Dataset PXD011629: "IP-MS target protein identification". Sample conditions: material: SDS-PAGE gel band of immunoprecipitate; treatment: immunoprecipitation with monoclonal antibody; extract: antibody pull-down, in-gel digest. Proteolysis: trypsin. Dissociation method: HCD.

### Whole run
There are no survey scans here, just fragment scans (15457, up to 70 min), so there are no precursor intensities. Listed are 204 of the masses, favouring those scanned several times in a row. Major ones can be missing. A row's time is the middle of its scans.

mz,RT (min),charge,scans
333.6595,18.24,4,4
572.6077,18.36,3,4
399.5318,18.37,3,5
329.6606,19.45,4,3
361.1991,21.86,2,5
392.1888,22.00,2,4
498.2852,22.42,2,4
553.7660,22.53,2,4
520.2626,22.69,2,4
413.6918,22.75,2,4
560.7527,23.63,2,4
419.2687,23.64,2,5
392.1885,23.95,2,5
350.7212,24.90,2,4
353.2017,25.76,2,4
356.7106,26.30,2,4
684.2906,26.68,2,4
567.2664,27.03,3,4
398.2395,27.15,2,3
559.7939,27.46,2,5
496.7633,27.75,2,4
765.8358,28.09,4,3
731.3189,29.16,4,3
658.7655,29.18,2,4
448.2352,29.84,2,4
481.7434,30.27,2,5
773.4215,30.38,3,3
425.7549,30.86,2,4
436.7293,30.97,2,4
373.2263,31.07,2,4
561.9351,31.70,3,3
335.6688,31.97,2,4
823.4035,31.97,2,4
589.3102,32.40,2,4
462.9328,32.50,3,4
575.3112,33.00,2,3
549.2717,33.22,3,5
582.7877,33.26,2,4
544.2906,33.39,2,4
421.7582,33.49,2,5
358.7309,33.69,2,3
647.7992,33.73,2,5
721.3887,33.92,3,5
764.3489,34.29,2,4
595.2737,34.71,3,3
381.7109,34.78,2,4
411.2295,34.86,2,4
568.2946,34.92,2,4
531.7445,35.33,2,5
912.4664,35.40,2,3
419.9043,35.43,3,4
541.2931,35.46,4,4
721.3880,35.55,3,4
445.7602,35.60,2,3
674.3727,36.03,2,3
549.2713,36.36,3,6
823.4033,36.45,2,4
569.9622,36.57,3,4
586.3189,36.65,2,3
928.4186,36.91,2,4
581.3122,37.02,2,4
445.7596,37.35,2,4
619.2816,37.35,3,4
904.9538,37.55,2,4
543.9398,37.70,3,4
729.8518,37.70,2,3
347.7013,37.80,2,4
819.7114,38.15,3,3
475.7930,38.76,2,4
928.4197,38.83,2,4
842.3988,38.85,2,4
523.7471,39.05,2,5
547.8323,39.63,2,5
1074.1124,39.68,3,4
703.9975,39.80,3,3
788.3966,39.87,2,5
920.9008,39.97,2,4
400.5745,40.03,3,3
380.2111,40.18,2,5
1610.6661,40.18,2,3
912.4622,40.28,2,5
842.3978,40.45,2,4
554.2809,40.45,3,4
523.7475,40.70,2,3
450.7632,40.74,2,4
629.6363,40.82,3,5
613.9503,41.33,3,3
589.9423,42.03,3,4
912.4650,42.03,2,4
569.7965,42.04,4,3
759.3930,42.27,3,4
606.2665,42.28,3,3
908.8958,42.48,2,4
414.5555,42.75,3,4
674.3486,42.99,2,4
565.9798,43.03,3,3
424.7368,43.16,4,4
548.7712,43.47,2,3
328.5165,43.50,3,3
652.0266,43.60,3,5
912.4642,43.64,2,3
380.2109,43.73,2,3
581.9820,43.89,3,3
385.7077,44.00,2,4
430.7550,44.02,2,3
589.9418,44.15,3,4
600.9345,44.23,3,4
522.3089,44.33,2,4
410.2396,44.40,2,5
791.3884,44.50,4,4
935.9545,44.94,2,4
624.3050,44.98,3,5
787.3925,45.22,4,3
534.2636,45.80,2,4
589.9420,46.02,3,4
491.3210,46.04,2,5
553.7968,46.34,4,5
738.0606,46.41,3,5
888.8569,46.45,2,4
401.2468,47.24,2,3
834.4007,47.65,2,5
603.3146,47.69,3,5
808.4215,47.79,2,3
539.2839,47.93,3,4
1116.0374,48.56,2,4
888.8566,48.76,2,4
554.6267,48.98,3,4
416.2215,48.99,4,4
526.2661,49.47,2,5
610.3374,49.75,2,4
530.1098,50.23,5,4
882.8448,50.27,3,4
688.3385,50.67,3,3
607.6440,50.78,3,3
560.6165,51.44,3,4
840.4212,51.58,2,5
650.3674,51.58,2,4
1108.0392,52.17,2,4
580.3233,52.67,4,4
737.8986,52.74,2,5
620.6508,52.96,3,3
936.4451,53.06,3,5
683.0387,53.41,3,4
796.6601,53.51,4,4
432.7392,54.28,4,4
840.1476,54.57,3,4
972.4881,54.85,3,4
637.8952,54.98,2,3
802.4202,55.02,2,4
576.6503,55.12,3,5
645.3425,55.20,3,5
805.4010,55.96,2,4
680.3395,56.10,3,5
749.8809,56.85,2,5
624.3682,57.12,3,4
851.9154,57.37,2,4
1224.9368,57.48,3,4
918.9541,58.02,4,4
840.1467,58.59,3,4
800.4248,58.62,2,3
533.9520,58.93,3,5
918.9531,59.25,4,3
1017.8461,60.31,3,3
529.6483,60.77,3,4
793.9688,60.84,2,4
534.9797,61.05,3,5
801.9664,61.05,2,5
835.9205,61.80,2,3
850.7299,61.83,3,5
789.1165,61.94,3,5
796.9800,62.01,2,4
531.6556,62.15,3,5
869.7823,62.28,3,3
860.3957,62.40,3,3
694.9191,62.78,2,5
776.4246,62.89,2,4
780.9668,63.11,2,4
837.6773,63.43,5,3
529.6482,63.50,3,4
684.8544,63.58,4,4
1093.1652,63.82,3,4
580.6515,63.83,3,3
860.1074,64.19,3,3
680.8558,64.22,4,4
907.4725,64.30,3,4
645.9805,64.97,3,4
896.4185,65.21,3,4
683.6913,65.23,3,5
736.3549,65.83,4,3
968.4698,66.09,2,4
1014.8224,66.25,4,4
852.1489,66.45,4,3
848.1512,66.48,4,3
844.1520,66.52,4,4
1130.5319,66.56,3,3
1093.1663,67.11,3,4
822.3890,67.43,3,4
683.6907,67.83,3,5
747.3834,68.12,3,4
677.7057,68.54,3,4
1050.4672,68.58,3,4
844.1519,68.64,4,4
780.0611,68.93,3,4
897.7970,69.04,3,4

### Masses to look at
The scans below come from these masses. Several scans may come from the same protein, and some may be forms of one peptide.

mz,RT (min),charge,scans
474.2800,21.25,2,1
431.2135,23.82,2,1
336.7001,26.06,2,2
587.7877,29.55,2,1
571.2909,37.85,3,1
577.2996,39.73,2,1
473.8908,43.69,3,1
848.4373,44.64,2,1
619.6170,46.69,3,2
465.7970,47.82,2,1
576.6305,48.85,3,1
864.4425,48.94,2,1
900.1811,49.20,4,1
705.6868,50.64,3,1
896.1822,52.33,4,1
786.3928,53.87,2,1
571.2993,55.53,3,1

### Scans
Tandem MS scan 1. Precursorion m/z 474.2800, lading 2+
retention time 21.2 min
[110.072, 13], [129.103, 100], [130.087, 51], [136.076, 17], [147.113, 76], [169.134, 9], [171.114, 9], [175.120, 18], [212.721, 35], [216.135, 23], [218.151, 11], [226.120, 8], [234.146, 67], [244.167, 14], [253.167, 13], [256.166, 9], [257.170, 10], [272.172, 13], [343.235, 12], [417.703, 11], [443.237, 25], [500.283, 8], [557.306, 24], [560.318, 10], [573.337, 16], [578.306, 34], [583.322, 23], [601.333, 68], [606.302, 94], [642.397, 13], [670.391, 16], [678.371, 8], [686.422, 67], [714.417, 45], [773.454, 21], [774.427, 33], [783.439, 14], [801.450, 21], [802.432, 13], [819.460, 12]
First choice: LRETTISK
Match probability: 0.99
Source protein: WD repeat-containing protein 3 (WDR3, Q9UNX4, Homo sapiens)
Annotation: {"147.113": "y1", "234.146": "y2", "678.371": "y6", "500.283": "b4", "601.333": "b5", "714.417": "b6", "801.450": "b7", "129.103": "y1-H2O", "130.087": "y1-NH3", "216.135": "y2-H2O", "253.167": "b2-NH3", "583.322": "b5-H2O", "783.439": "b7-H2O", "573.337": "a5", "686.422": "a6", "773.454": "a7"}

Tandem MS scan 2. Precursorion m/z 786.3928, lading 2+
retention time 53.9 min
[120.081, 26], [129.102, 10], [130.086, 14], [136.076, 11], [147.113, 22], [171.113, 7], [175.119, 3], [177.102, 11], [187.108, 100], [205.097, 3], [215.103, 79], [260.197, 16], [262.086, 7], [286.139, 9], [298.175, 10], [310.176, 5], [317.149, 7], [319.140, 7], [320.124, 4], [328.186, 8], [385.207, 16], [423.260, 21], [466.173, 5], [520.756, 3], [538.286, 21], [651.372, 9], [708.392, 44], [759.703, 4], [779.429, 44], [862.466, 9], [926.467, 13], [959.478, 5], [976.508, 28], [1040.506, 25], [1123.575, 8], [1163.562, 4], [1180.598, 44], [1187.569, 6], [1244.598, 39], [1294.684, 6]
First choice: DVIGFNM[+15.9949]AGLDYLK
Match probability: 0.99
Source protein: WD repeat-containing protein 3 (WDR3, Q9UNX4, Homo sapiens)
Annotation: {"147.113": "y1", "260.197": "y2", "423.260": "y3", "538.286": "y4", "651.372": "y5", "708.392": "y6", "779.429": "y7", "926.467": "y8", "1040.506": "y9", "520.756": "y9 2+", "1187.569": "y10", "1244.598": "y11", "215.103": "b2", "328.186": "b3", "385.207": "b4", "129.102": "y1-H2O", "130.086": "y1-NH3", "862.466": "y8-CH4SO", "976.508": "y9-CH4SO", "1123.575": "y10-CH4SO", "1180.598": "y11-CH4SO", "310.176": "b3-H2O", "187.108": "a2", "171.113": "internal-IG", "177.102": "internal-GF-CO", "205.097": "internal-GF", "262.086": "internal-NM[+15.9949]", "286.139": "internal-GLD", "319.140": "internal-GFN", "466.173": "internal-GFNM[+15.9949]", "120.081": "Imm-F", "136.076": "Imm-Y"}

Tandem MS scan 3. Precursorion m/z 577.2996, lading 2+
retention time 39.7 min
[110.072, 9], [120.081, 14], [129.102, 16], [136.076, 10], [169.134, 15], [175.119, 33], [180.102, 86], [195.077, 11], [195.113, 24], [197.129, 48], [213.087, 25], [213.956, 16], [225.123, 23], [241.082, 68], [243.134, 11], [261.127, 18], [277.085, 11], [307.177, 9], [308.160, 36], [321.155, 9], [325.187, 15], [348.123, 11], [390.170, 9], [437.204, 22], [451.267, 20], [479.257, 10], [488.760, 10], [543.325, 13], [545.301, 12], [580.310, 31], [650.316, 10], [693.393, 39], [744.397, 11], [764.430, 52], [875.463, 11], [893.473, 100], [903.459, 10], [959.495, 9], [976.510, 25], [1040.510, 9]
First choice: IM[+15.9949]EAIELYR
Match probability: 0.99
Source protein: WD repeat-containing protein 3 (WDR3, Q9UNX4, Homo sapiens)
Annotation: {"175.119": "y1", "451.267": "y3", "580.310": "y4", "693.393": "y5", "764.430": "y6", "893.473": "y7", "1040.510": "y8", "261.127": "b2", "390.170": "b3", "321.155": "y2-NH3", "875.463": "y7-H2O", "976.510": "y8-CH4SO", "197.129": "b2-CH4SO", "545.301": "precursor-CH4SO 2+", "348.123": "internal-M[+15.9949]EA", "136.076": "Imm-Y"}

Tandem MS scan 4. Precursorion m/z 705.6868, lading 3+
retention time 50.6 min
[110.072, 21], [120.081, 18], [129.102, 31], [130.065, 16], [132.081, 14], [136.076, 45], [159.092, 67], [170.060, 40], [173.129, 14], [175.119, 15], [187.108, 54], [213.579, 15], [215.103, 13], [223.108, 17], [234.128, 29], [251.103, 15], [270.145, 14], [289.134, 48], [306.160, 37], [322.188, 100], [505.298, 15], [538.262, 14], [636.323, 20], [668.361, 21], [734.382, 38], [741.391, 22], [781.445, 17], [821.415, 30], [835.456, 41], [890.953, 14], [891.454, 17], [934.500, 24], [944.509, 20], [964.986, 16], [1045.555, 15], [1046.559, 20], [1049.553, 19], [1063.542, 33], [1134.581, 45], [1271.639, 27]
First choice: not identified

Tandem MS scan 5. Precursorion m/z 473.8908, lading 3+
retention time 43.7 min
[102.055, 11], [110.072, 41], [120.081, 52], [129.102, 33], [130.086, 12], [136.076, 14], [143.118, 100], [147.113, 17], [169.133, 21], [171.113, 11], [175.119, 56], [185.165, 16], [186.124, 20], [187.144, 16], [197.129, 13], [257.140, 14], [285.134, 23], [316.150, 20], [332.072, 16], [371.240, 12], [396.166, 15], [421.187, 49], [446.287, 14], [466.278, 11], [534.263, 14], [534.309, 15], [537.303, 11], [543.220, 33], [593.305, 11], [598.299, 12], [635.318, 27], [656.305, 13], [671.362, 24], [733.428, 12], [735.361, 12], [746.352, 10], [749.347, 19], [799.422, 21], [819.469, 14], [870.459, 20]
First choice: HFEELETIMDR
Match probability: 0.99
Source protein: SWI/SNF complex subunit SMARCC1 (SMARCC1, Q92922, Homo sapiens) (or a close relative)
Annotation: {"175.119": "y1", "421.187": "y3", "635.318": "y5", "285.134": "b2", "543.220": "b4", "656.305": "b5", "746.352": "y6-H2O", "396.166": "b3-H2O", "257.140": "a2", "102.055": "Imm-E", "110.072": "Imm-H", "120.081": "Imm-F"}

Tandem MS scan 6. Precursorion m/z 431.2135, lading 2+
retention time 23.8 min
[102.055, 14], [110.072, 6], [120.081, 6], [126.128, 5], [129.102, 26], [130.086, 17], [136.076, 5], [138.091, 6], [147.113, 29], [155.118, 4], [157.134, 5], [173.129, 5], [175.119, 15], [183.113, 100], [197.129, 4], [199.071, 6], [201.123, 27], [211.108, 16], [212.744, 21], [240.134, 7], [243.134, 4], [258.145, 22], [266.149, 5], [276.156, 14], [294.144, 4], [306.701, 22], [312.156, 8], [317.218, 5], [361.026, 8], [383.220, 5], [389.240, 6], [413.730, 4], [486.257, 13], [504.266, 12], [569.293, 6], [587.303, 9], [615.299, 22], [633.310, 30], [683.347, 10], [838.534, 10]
First choice: EVEDIEK
Match probability: 0.99
Source protein: Phosphoenolpyruvate carboxykinase, cytosolic [GTP] (PCK1, P35558, Homo sapiens)
Annotation: {"147.113": "y1", "276.156": "y2", "389.240": "y3", "504.266": "y4", "633.310": "y5", "129.102": "y1-H2O", "130.086": "y1-NH3", "258.145": "y2-H2O", "486.257": "y4-H2O", "615.299": "y5-H2O", "211.108": "b2-H2O", "102.055": "a1", "201.123": "a2", "243.134": "internal-IE"}

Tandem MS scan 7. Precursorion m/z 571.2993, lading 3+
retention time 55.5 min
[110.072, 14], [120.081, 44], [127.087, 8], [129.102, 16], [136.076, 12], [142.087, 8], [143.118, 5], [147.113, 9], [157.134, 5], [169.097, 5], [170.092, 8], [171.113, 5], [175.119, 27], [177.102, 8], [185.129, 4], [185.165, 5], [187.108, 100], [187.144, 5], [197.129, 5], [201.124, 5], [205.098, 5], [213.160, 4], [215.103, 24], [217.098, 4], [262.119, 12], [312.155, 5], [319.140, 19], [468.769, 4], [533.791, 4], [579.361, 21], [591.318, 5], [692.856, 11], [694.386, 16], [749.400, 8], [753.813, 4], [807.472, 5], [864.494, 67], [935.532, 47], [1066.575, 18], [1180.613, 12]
Compared with scan 2, this peptide measures about 140.11 Da heavier. Shared peaks include that scan's b2. Shifted by that mass: that scan's y8 to 1066.575 (y9 here), y9 to 1180.613 (y10 here).
First choice: DVIGFNMAGLDYLKR
Match probability: 0.99
Source protein: WD repeat-containing protein 3 (WDR3, Q9UNX4, Homo sapiens)
Annotation: {"175.119": "y1", "579.361": "y4", "694.386": "y5", "807.472": "y6", "864.494": "y7", "935.532": "y8", "1066.575": "y9", "533.791": "y9 2+", "1180.613": "y10", "692.856": "y12 2+", "749.400": "y13 2+", "215.103": "b2", "187.108": "a2", "143.118": "internal-IG-CO", "171.113": "internal-IG", "177.102": "internal-GF-CO", "185.165": "internal-VI-CO", "205.098": "internal-GF", "213.160": "internal-VI", "262.119": "internal-FN", "319.140": "internal-GFN", "120.081": "Imm-F", "136.076": "Imm-Y"}

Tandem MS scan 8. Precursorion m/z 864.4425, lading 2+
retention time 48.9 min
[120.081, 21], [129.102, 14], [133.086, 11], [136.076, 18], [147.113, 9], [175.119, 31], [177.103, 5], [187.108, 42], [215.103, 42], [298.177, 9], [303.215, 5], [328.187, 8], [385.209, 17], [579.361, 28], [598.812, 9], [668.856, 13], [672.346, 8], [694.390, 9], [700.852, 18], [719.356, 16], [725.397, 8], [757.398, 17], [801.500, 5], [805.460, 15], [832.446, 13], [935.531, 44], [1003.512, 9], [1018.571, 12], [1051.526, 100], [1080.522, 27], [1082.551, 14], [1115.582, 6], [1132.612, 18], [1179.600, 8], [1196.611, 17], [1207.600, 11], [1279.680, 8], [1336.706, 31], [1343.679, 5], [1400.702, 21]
Compared with scan 7, this peptide measures about 15.99 Da heavier. Shared peaks include that scan's b2, y1, y4, y5 and y8. Moved by the same mass, divided by the ion's charge: that scan's y10 to 1196.611, y12 2+ to 700.852, y13 2+ to 757.398.
First choice: DVIGFNM[+15.9949]AGLDYLKR
Match probability: 0.99
Source protein: WD repeat-containing protein 3 (WDR3, Q9UNX4, Homo sapiens)
Annotation: {"175.119": "y1", "303.215": "y2", "579.361": "y4", "694.390": "y5", "935.531": "y8", "1196.611": "y10", "598.812": "y10 2+", "1343.679": "y11", "672.346": "y11 2+", "1400.702": "y12", "700.852": "y12 2+", "757.398": "y13 2+", "215.103": "b2", "328.187": "b3", "385.209": "b4", "1018.571": "y9-CH4SO", "1132.612": "y10-CH4SO", "1279.680": "y11-CH4SO", "1336.706": "y12-CH4SO", "668.856": "y12-CH4SO 2+", "725.397": "y13-CH4SO 2+", "187.108": "a2", "832.446": "precursor-CH4SO 2+", "120.081": "Imm-F", "136.076": "Imm-Y"}

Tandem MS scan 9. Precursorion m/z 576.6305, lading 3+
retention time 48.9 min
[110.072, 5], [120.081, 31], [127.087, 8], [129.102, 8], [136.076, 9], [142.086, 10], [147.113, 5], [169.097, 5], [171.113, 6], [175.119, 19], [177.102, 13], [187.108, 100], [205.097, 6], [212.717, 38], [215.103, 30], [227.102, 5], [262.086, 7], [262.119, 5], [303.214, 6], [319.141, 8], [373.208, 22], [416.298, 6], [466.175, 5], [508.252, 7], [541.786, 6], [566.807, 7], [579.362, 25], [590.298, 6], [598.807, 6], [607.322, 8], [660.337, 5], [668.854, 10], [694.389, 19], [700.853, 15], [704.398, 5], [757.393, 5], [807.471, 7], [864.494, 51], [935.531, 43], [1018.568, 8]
Same neutral mass as scan 8, at another charge and at about the same time. Shared peaks include scan 8's y1, y2, y4, y5, y8, y10 2+, y12 2+ and y13 2+.
First choice: DVIGFNM[+15.9949]AGLDYLKR
Match probability: 0.99
Source protein: WD repeat-containing protein 3 (WDR3, Q9UNX4, Homo sapiens)
Annotation: {"175.119": "y1", "303.214": "y2", "416.298": "y3", "579.362": "y4", "694.389": "y5", "807.471": "y6", "864.494": "y7", "935.531": "y8", "541.786": "y9 2+", "598.807": "y10 2+", "700.853": "y12 2+", "757.393": "y13 2+", "215.103": "b2", "1018.568": "y9-CH4SO", "566.807": "y10-CH4SO 2+", "590.298": "y10-NH3 2+", "668.854": "y12-CH4SO 2+", "187.108": "a2", "171.113": "internal-IG", "177.102": "internal-GF-CO", "205.097": "internal-GF", "262.086": "internal-NM[+15.9949]", "262.119": "internal-FN", "319.141": "internal-GFN", "466.175": "internal-GFNM[+15.9949]", "120.081": "Imm-F", "136.076": "Imm-Y"}
Probable co-eluting peptide: EAHGIVVTDVAFLPEK, charge 3, m/z 575.65; its peaks: y1 147.113, y3 373.208, b5 508.252, b6 607.322, y6 704.398

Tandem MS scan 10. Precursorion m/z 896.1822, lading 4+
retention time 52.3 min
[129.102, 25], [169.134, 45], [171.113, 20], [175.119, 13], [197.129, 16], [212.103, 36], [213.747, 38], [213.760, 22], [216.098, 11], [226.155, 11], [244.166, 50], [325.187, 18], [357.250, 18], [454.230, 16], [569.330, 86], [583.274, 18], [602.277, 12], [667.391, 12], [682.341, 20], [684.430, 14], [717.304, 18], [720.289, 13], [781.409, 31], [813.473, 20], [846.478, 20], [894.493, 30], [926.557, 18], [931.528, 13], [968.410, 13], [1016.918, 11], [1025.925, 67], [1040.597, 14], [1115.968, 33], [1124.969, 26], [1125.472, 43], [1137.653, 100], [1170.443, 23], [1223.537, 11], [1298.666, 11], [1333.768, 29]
First choice: SQKEEDEQEDLTKDMEDPTPVPNIEEVVLPK
Match probability: 0.90
Source protein: SWI/SNF complex subunit SMARCC1 (SMARCC1, Q92922, Homo sapiens)
Annotation: {"244.166": "y2", "357.250": "y3", "684.430": "y6", "813.473": "y7", "926.557": "y8", "1040.597": "y9", "1137.653": "y10", "569.330": "y10 2+", "1333.768": "y12", "667.391": "y12 2+", "216.098": "b2", "602.277": "b5", "717.304": "b6", "968.410": "b16 2+", "1025.925": "b17 2+", "1124.969": "b19 2+", "129.102": "y1-H2O", "226.155": "y2-H2O", "1016.918": "b17-H2O 2+", "1115.968": "b19-H2O 2+", "169.134": "internal-PV-CO", "197.129": "internal-PV", "212.103": "internal-PN", "325.187": "internal-PNI", "454.230": "internal-PNIE", "583.274": "internal-PNIEE", "682.341": "internal-PNIEEV", "1125.472": "b19 2+ iso1"}

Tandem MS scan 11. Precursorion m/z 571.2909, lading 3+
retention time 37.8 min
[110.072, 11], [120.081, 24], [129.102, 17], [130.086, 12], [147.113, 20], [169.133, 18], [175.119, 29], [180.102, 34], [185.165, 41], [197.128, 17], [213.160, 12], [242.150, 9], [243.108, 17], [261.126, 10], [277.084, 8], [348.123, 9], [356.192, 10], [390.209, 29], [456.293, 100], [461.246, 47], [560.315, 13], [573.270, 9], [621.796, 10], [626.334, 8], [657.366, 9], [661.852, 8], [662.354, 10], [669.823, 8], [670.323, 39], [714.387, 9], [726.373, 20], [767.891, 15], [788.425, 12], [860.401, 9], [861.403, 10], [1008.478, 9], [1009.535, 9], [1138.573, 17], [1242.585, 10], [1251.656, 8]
Relative to scan 3, this peptide measures about 558.27 Da heavier. Shared peaks include that scan's b2. Moved by the same mass: scan 3's y3 to 1009.535 (y8 here), y4 to 1138.573 (y9 here), y5 to 1251.656 (y10 here).
First choice: IM[+15.9949]EAIELYREETAK
Match probability: 0.90
Source protein: WD repeat-containing protein 3 (WDR3, Q9UNX4, Homo sapiens)
Annotation: {"147.113": "y1", "1009.535": "y8", "1138.573": "y9", "1251.656": "y10", "626.334": "y10 2+", "661.852": "y11 2+", "726.373": "y12 2+", "261.126": "b2", "129.102": "y1-H2O", "130.086": "y1-NH3", "197.128": "b2-CH4SO", "662.354": "y11 2+ iso1"}

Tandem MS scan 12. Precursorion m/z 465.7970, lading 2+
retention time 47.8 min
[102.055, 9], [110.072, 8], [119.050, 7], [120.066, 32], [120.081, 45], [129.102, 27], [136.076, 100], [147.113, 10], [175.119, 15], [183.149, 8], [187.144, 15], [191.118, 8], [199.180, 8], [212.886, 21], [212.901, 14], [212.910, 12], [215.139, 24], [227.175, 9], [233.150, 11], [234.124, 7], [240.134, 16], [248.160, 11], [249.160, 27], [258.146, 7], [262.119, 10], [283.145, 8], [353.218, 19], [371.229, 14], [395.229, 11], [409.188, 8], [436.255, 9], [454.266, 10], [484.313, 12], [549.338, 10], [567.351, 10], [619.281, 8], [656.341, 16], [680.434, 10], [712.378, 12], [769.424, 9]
First choice: EKLILTLT
Match probability: 0.98
Source protein: WD repeat-containing protein 3 (WDR3, Q9UNX4, Homo sapiens)
Annotation: {"120.066": "y1", "233.150": "y2", "258.146": "b2", "371.229": "b3", "484.313": "b4", "215.139": "y2-H2O", "240.134": "b2-H2O", "353.218": "b3-H2O", "680.434": "b6-H2O", "102.055": "a1"}

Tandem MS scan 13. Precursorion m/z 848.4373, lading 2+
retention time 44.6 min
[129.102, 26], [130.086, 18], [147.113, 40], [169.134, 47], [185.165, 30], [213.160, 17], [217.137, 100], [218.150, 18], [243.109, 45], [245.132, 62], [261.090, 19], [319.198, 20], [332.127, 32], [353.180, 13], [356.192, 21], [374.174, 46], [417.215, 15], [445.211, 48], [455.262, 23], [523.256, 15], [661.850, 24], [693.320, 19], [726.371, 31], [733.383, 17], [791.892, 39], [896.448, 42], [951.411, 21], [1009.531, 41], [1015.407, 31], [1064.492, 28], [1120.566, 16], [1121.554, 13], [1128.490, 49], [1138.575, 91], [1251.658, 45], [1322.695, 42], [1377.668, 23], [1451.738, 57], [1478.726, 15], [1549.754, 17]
Against scan 11, the neutral mass is about 15.99 Da lighter. Shared peaks include scan 11's y1, y8, y9, y10, y11 2+ and y12 2+. Shifted by that mass: that scan's b2 to 245.132.
First choice: IMEAIELYREETAK
Match probability: 0.99
Source protein: WD repeat-containing protein 3 (WDR3, Q9UNX4, Homo sapiens)
Annotation: {"147.113": "y1", "218.150": "y2", "319.198": "y3", "733.383": "y6", "896.448": "y7", "1009.531": "y8", "1138.575": "y9", "1251.658": "y10", "1322.695": "y11", "661.850": "y11 2+", "1451.738": "y12", "726.371": "y12 2+", "791.892": "y13 2+", "245.132": "b2", "374.174": "b3", "445.211": "b4", "1377.668": "b11", "1478.726": "b12", "1549.754": "b13", "129.102": "y1-H2O", "130.086": "y1-NH3", "1120.566": "y9-H2O", "1121.554": "y9-NH3", "217.137": "a2", "417.215": "a4", "261.090": "internal-ME", "332.127": "internal-MEA"}
Probable co-eluting peptide: VINQILTEM[+15.9949]DGMSTK, charge 2, m/z 848.42; its peaks: b2 213.160, b4 455.262, y5 523.256, y9 1015.407, y10 1128.490

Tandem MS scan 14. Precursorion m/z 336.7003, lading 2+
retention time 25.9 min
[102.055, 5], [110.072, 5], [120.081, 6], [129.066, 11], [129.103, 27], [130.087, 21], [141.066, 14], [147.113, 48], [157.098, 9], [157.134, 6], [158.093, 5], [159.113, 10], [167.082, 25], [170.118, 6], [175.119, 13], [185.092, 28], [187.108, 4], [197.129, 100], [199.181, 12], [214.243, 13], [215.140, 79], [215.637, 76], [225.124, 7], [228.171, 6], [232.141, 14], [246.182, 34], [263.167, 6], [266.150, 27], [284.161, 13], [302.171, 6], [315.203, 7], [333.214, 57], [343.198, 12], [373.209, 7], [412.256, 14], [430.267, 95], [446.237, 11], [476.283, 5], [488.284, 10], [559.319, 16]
First choice: no peptide assigned

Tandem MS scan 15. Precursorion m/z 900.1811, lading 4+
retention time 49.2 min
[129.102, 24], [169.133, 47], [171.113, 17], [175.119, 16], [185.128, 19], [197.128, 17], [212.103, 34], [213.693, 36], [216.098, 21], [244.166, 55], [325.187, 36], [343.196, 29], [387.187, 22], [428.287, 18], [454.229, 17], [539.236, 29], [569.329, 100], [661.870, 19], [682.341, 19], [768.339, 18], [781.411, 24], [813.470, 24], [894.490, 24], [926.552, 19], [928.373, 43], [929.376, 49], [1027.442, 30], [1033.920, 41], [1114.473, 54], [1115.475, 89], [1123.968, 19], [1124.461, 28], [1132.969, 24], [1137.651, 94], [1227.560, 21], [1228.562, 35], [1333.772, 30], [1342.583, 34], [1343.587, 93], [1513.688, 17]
Relative to scan 10, this peptide measures about 16.00 Da heavier. Recurring here: scan 10's b2, y2, y7, y8, y10, y10 2+ and y12. Moved by the same mass, divided by the ion's charge: that scan's b17 2+ to 1033.920, b19 2+ to 1132.969.
First choice: SQKEEDEQEDLTKDM[+15.9949]EDPTPVPNIEEVVLPK
Match probability: 0.60
Source protein: SWI/SNF complex subunit SMARCC1 (SMARCC1, Q92922, Homo sapiens), if the peptide is right
Annotation: {"244.166": "y2", "813.470": "y7", "926.552": "y8", "1137.651": "y10", "569.329": "y10 2+", "1333.772": "y12", "216.098": "b2", "1033.920": "b17 2+", "1132.969": "b19 2+", "129.102": "y1-H2O", "1123.968": "b19-H2O 2+", "1124.461": "b19-NH3 2+", "325.187": "internal-PNI", "387.187": "internal-KEE", "454.229": "internal-PNIE", "682.341": "internal-PNIEEV"}

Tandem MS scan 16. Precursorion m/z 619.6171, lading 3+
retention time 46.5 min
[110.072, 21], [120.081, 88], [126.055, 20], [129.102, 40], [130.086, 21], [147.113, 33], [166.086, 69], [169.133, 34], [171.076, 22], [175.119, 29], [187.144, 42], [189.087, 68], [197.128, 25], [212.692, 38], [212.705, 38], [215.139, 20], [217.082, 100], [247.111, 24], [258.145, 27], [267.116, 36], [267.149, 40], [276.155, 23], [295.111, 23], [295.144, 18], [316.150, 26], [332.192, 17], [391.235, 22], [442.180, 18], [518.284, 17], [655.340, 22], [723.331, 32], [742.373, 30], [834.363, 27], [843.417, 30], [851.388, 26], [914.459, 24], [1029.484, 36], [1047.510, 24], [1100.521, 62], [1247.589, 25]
First choice: SEVM[+15.9949]FFADATSHLEEK
Match probability: 0.99
Source protein: WD repeat-containing protein 3 (WDR3, Q9UNX4, Homo sapiens)
Annotation: {"147.113": "y1", "276.155": "y2", "518.284": "y4", "655.340": "y5", "742.373": "y6", "843.417": "y7", "914.459": "y8", "1029.484": "y9", "1100.521": "y10", "1247.589": "y11", "217.082": "b2", "316.150": "b3", "129.102": "y1-H2O", "130.086": "y1-NH3", "258.145": "y2-H2O", "189.087": "a2", "247.111": "internal-VM[+15.9949]", "267.116": "internal-M[+15.9949]F-CO", "267.149": "internal-FF-CO", "295.111": "internal-M[+15.9949]F", "295.144": "internal-FF", "442.180": "internal-M[+15.9949]FF", "110.072": "Imm-H", "120.081": "Imm-F"}

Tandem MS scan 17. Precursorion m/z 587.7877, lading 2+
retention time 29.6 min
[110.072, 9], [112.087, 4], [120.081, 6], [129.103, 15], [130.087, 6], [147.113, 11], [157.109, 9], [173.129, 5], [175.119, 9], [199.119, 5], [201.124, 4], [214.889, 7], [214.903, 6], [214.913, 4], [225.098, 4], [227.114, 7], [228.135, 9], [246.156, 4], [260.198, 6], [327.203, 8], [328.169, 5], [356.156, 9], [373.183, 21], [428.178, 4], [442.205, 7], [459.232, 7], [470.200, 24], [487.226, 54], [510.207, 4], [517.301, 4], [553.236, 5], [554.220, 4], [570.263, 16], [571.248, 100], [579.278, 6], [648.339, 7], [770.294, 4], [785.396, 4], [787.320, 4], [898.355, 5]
First choice: QNFHMEQLK
Match probability: 0.99
Source protein: SWI/SNF complex subunit SMARCC1 (SMARCC1, Q92922, Homo sapiens)
Annotation: {"147.113": "y1", "260.198": "y2", "517.301": "y4", "648.339": "y5", "785.396": "y6", "787.320": "b6", "129.103": "y1-H2O", "130.087": "y1-NH3", "225.098": "b2-H2O", "510.207": "b4-NH3", "770.294": "b6-NH3", "898.355": "b7-NH3", "579.278": "precursor-NH3 2+", "110.072": "Imm-H", "120.081": "Imm-F"}

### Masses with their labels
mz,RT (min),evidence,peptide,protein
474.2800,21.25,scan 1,LRETTISK,WDR3
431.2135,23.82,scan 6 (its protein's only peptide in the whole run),EVEDIEK,PCK1 (rests on one peptide)
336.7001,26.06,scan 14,not assigned,-
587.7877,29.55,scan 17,QNFHMEQLK,SMARCC1
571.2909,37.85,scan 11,IM[+15.9949]EAIELYREETAK,WDR3
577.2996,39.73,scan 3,IM[+15.9949]EAIELYR,WDR3
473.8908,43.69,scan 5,HFEELETIMDR,SMARCC1 (or a close relative)
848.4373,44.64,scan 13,IMEAIELYREETAK,WDR3
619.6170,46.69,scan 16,SEVM[+15.9949]FFADATSHLEEK,WDR3
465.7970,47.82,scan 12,EKLILTLT,WDR3
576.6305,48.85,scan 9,DVIGFNM[+15.9949]AGLDYLKR,WDR3
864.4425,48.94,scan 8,DVIGFNM[+15.9949]AGLDYLKR,WDR3
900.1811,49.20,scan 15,SQKEEDEQEDLTKDM[+15.9949]EDPTPVPNIEEVVLPK (uncertain),"SMARCC1, if the peptide is right"
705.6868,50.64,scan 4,not assigned,-
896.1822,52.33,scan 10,SQKEEDEQEDLTKDMEDPTPVPNIEEVVLPK,SMARCC1
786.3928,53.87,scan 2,DVIGFNM[+15.9949]AGLDYLK,WDR3
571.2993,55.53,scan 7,DVIGFNMAGLDYLKR,WDR3

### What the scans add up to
- Scans 1, 2, 3, 7, 8, 9, 11, 12, 13 and 16: 7 peptides of WD repeat-containing protein 3 (WDR3, Q9UNX4, Homo sapiens). These scans cover residues 760-773, 880-887, 893-907, 913-928 and 936-943 of its 943 residues.
- Scans 5, 10 and 17: 3 peptides of SWI/SNF complex subunit SMARCC1 (SMARCC1, Q92922, Homo sapiens). These scans cover residues 357-387, 913-923 and 940-948 of its 1105 residues. 1 of the peptides could also come from a close relative. Scan 15 may belong here too.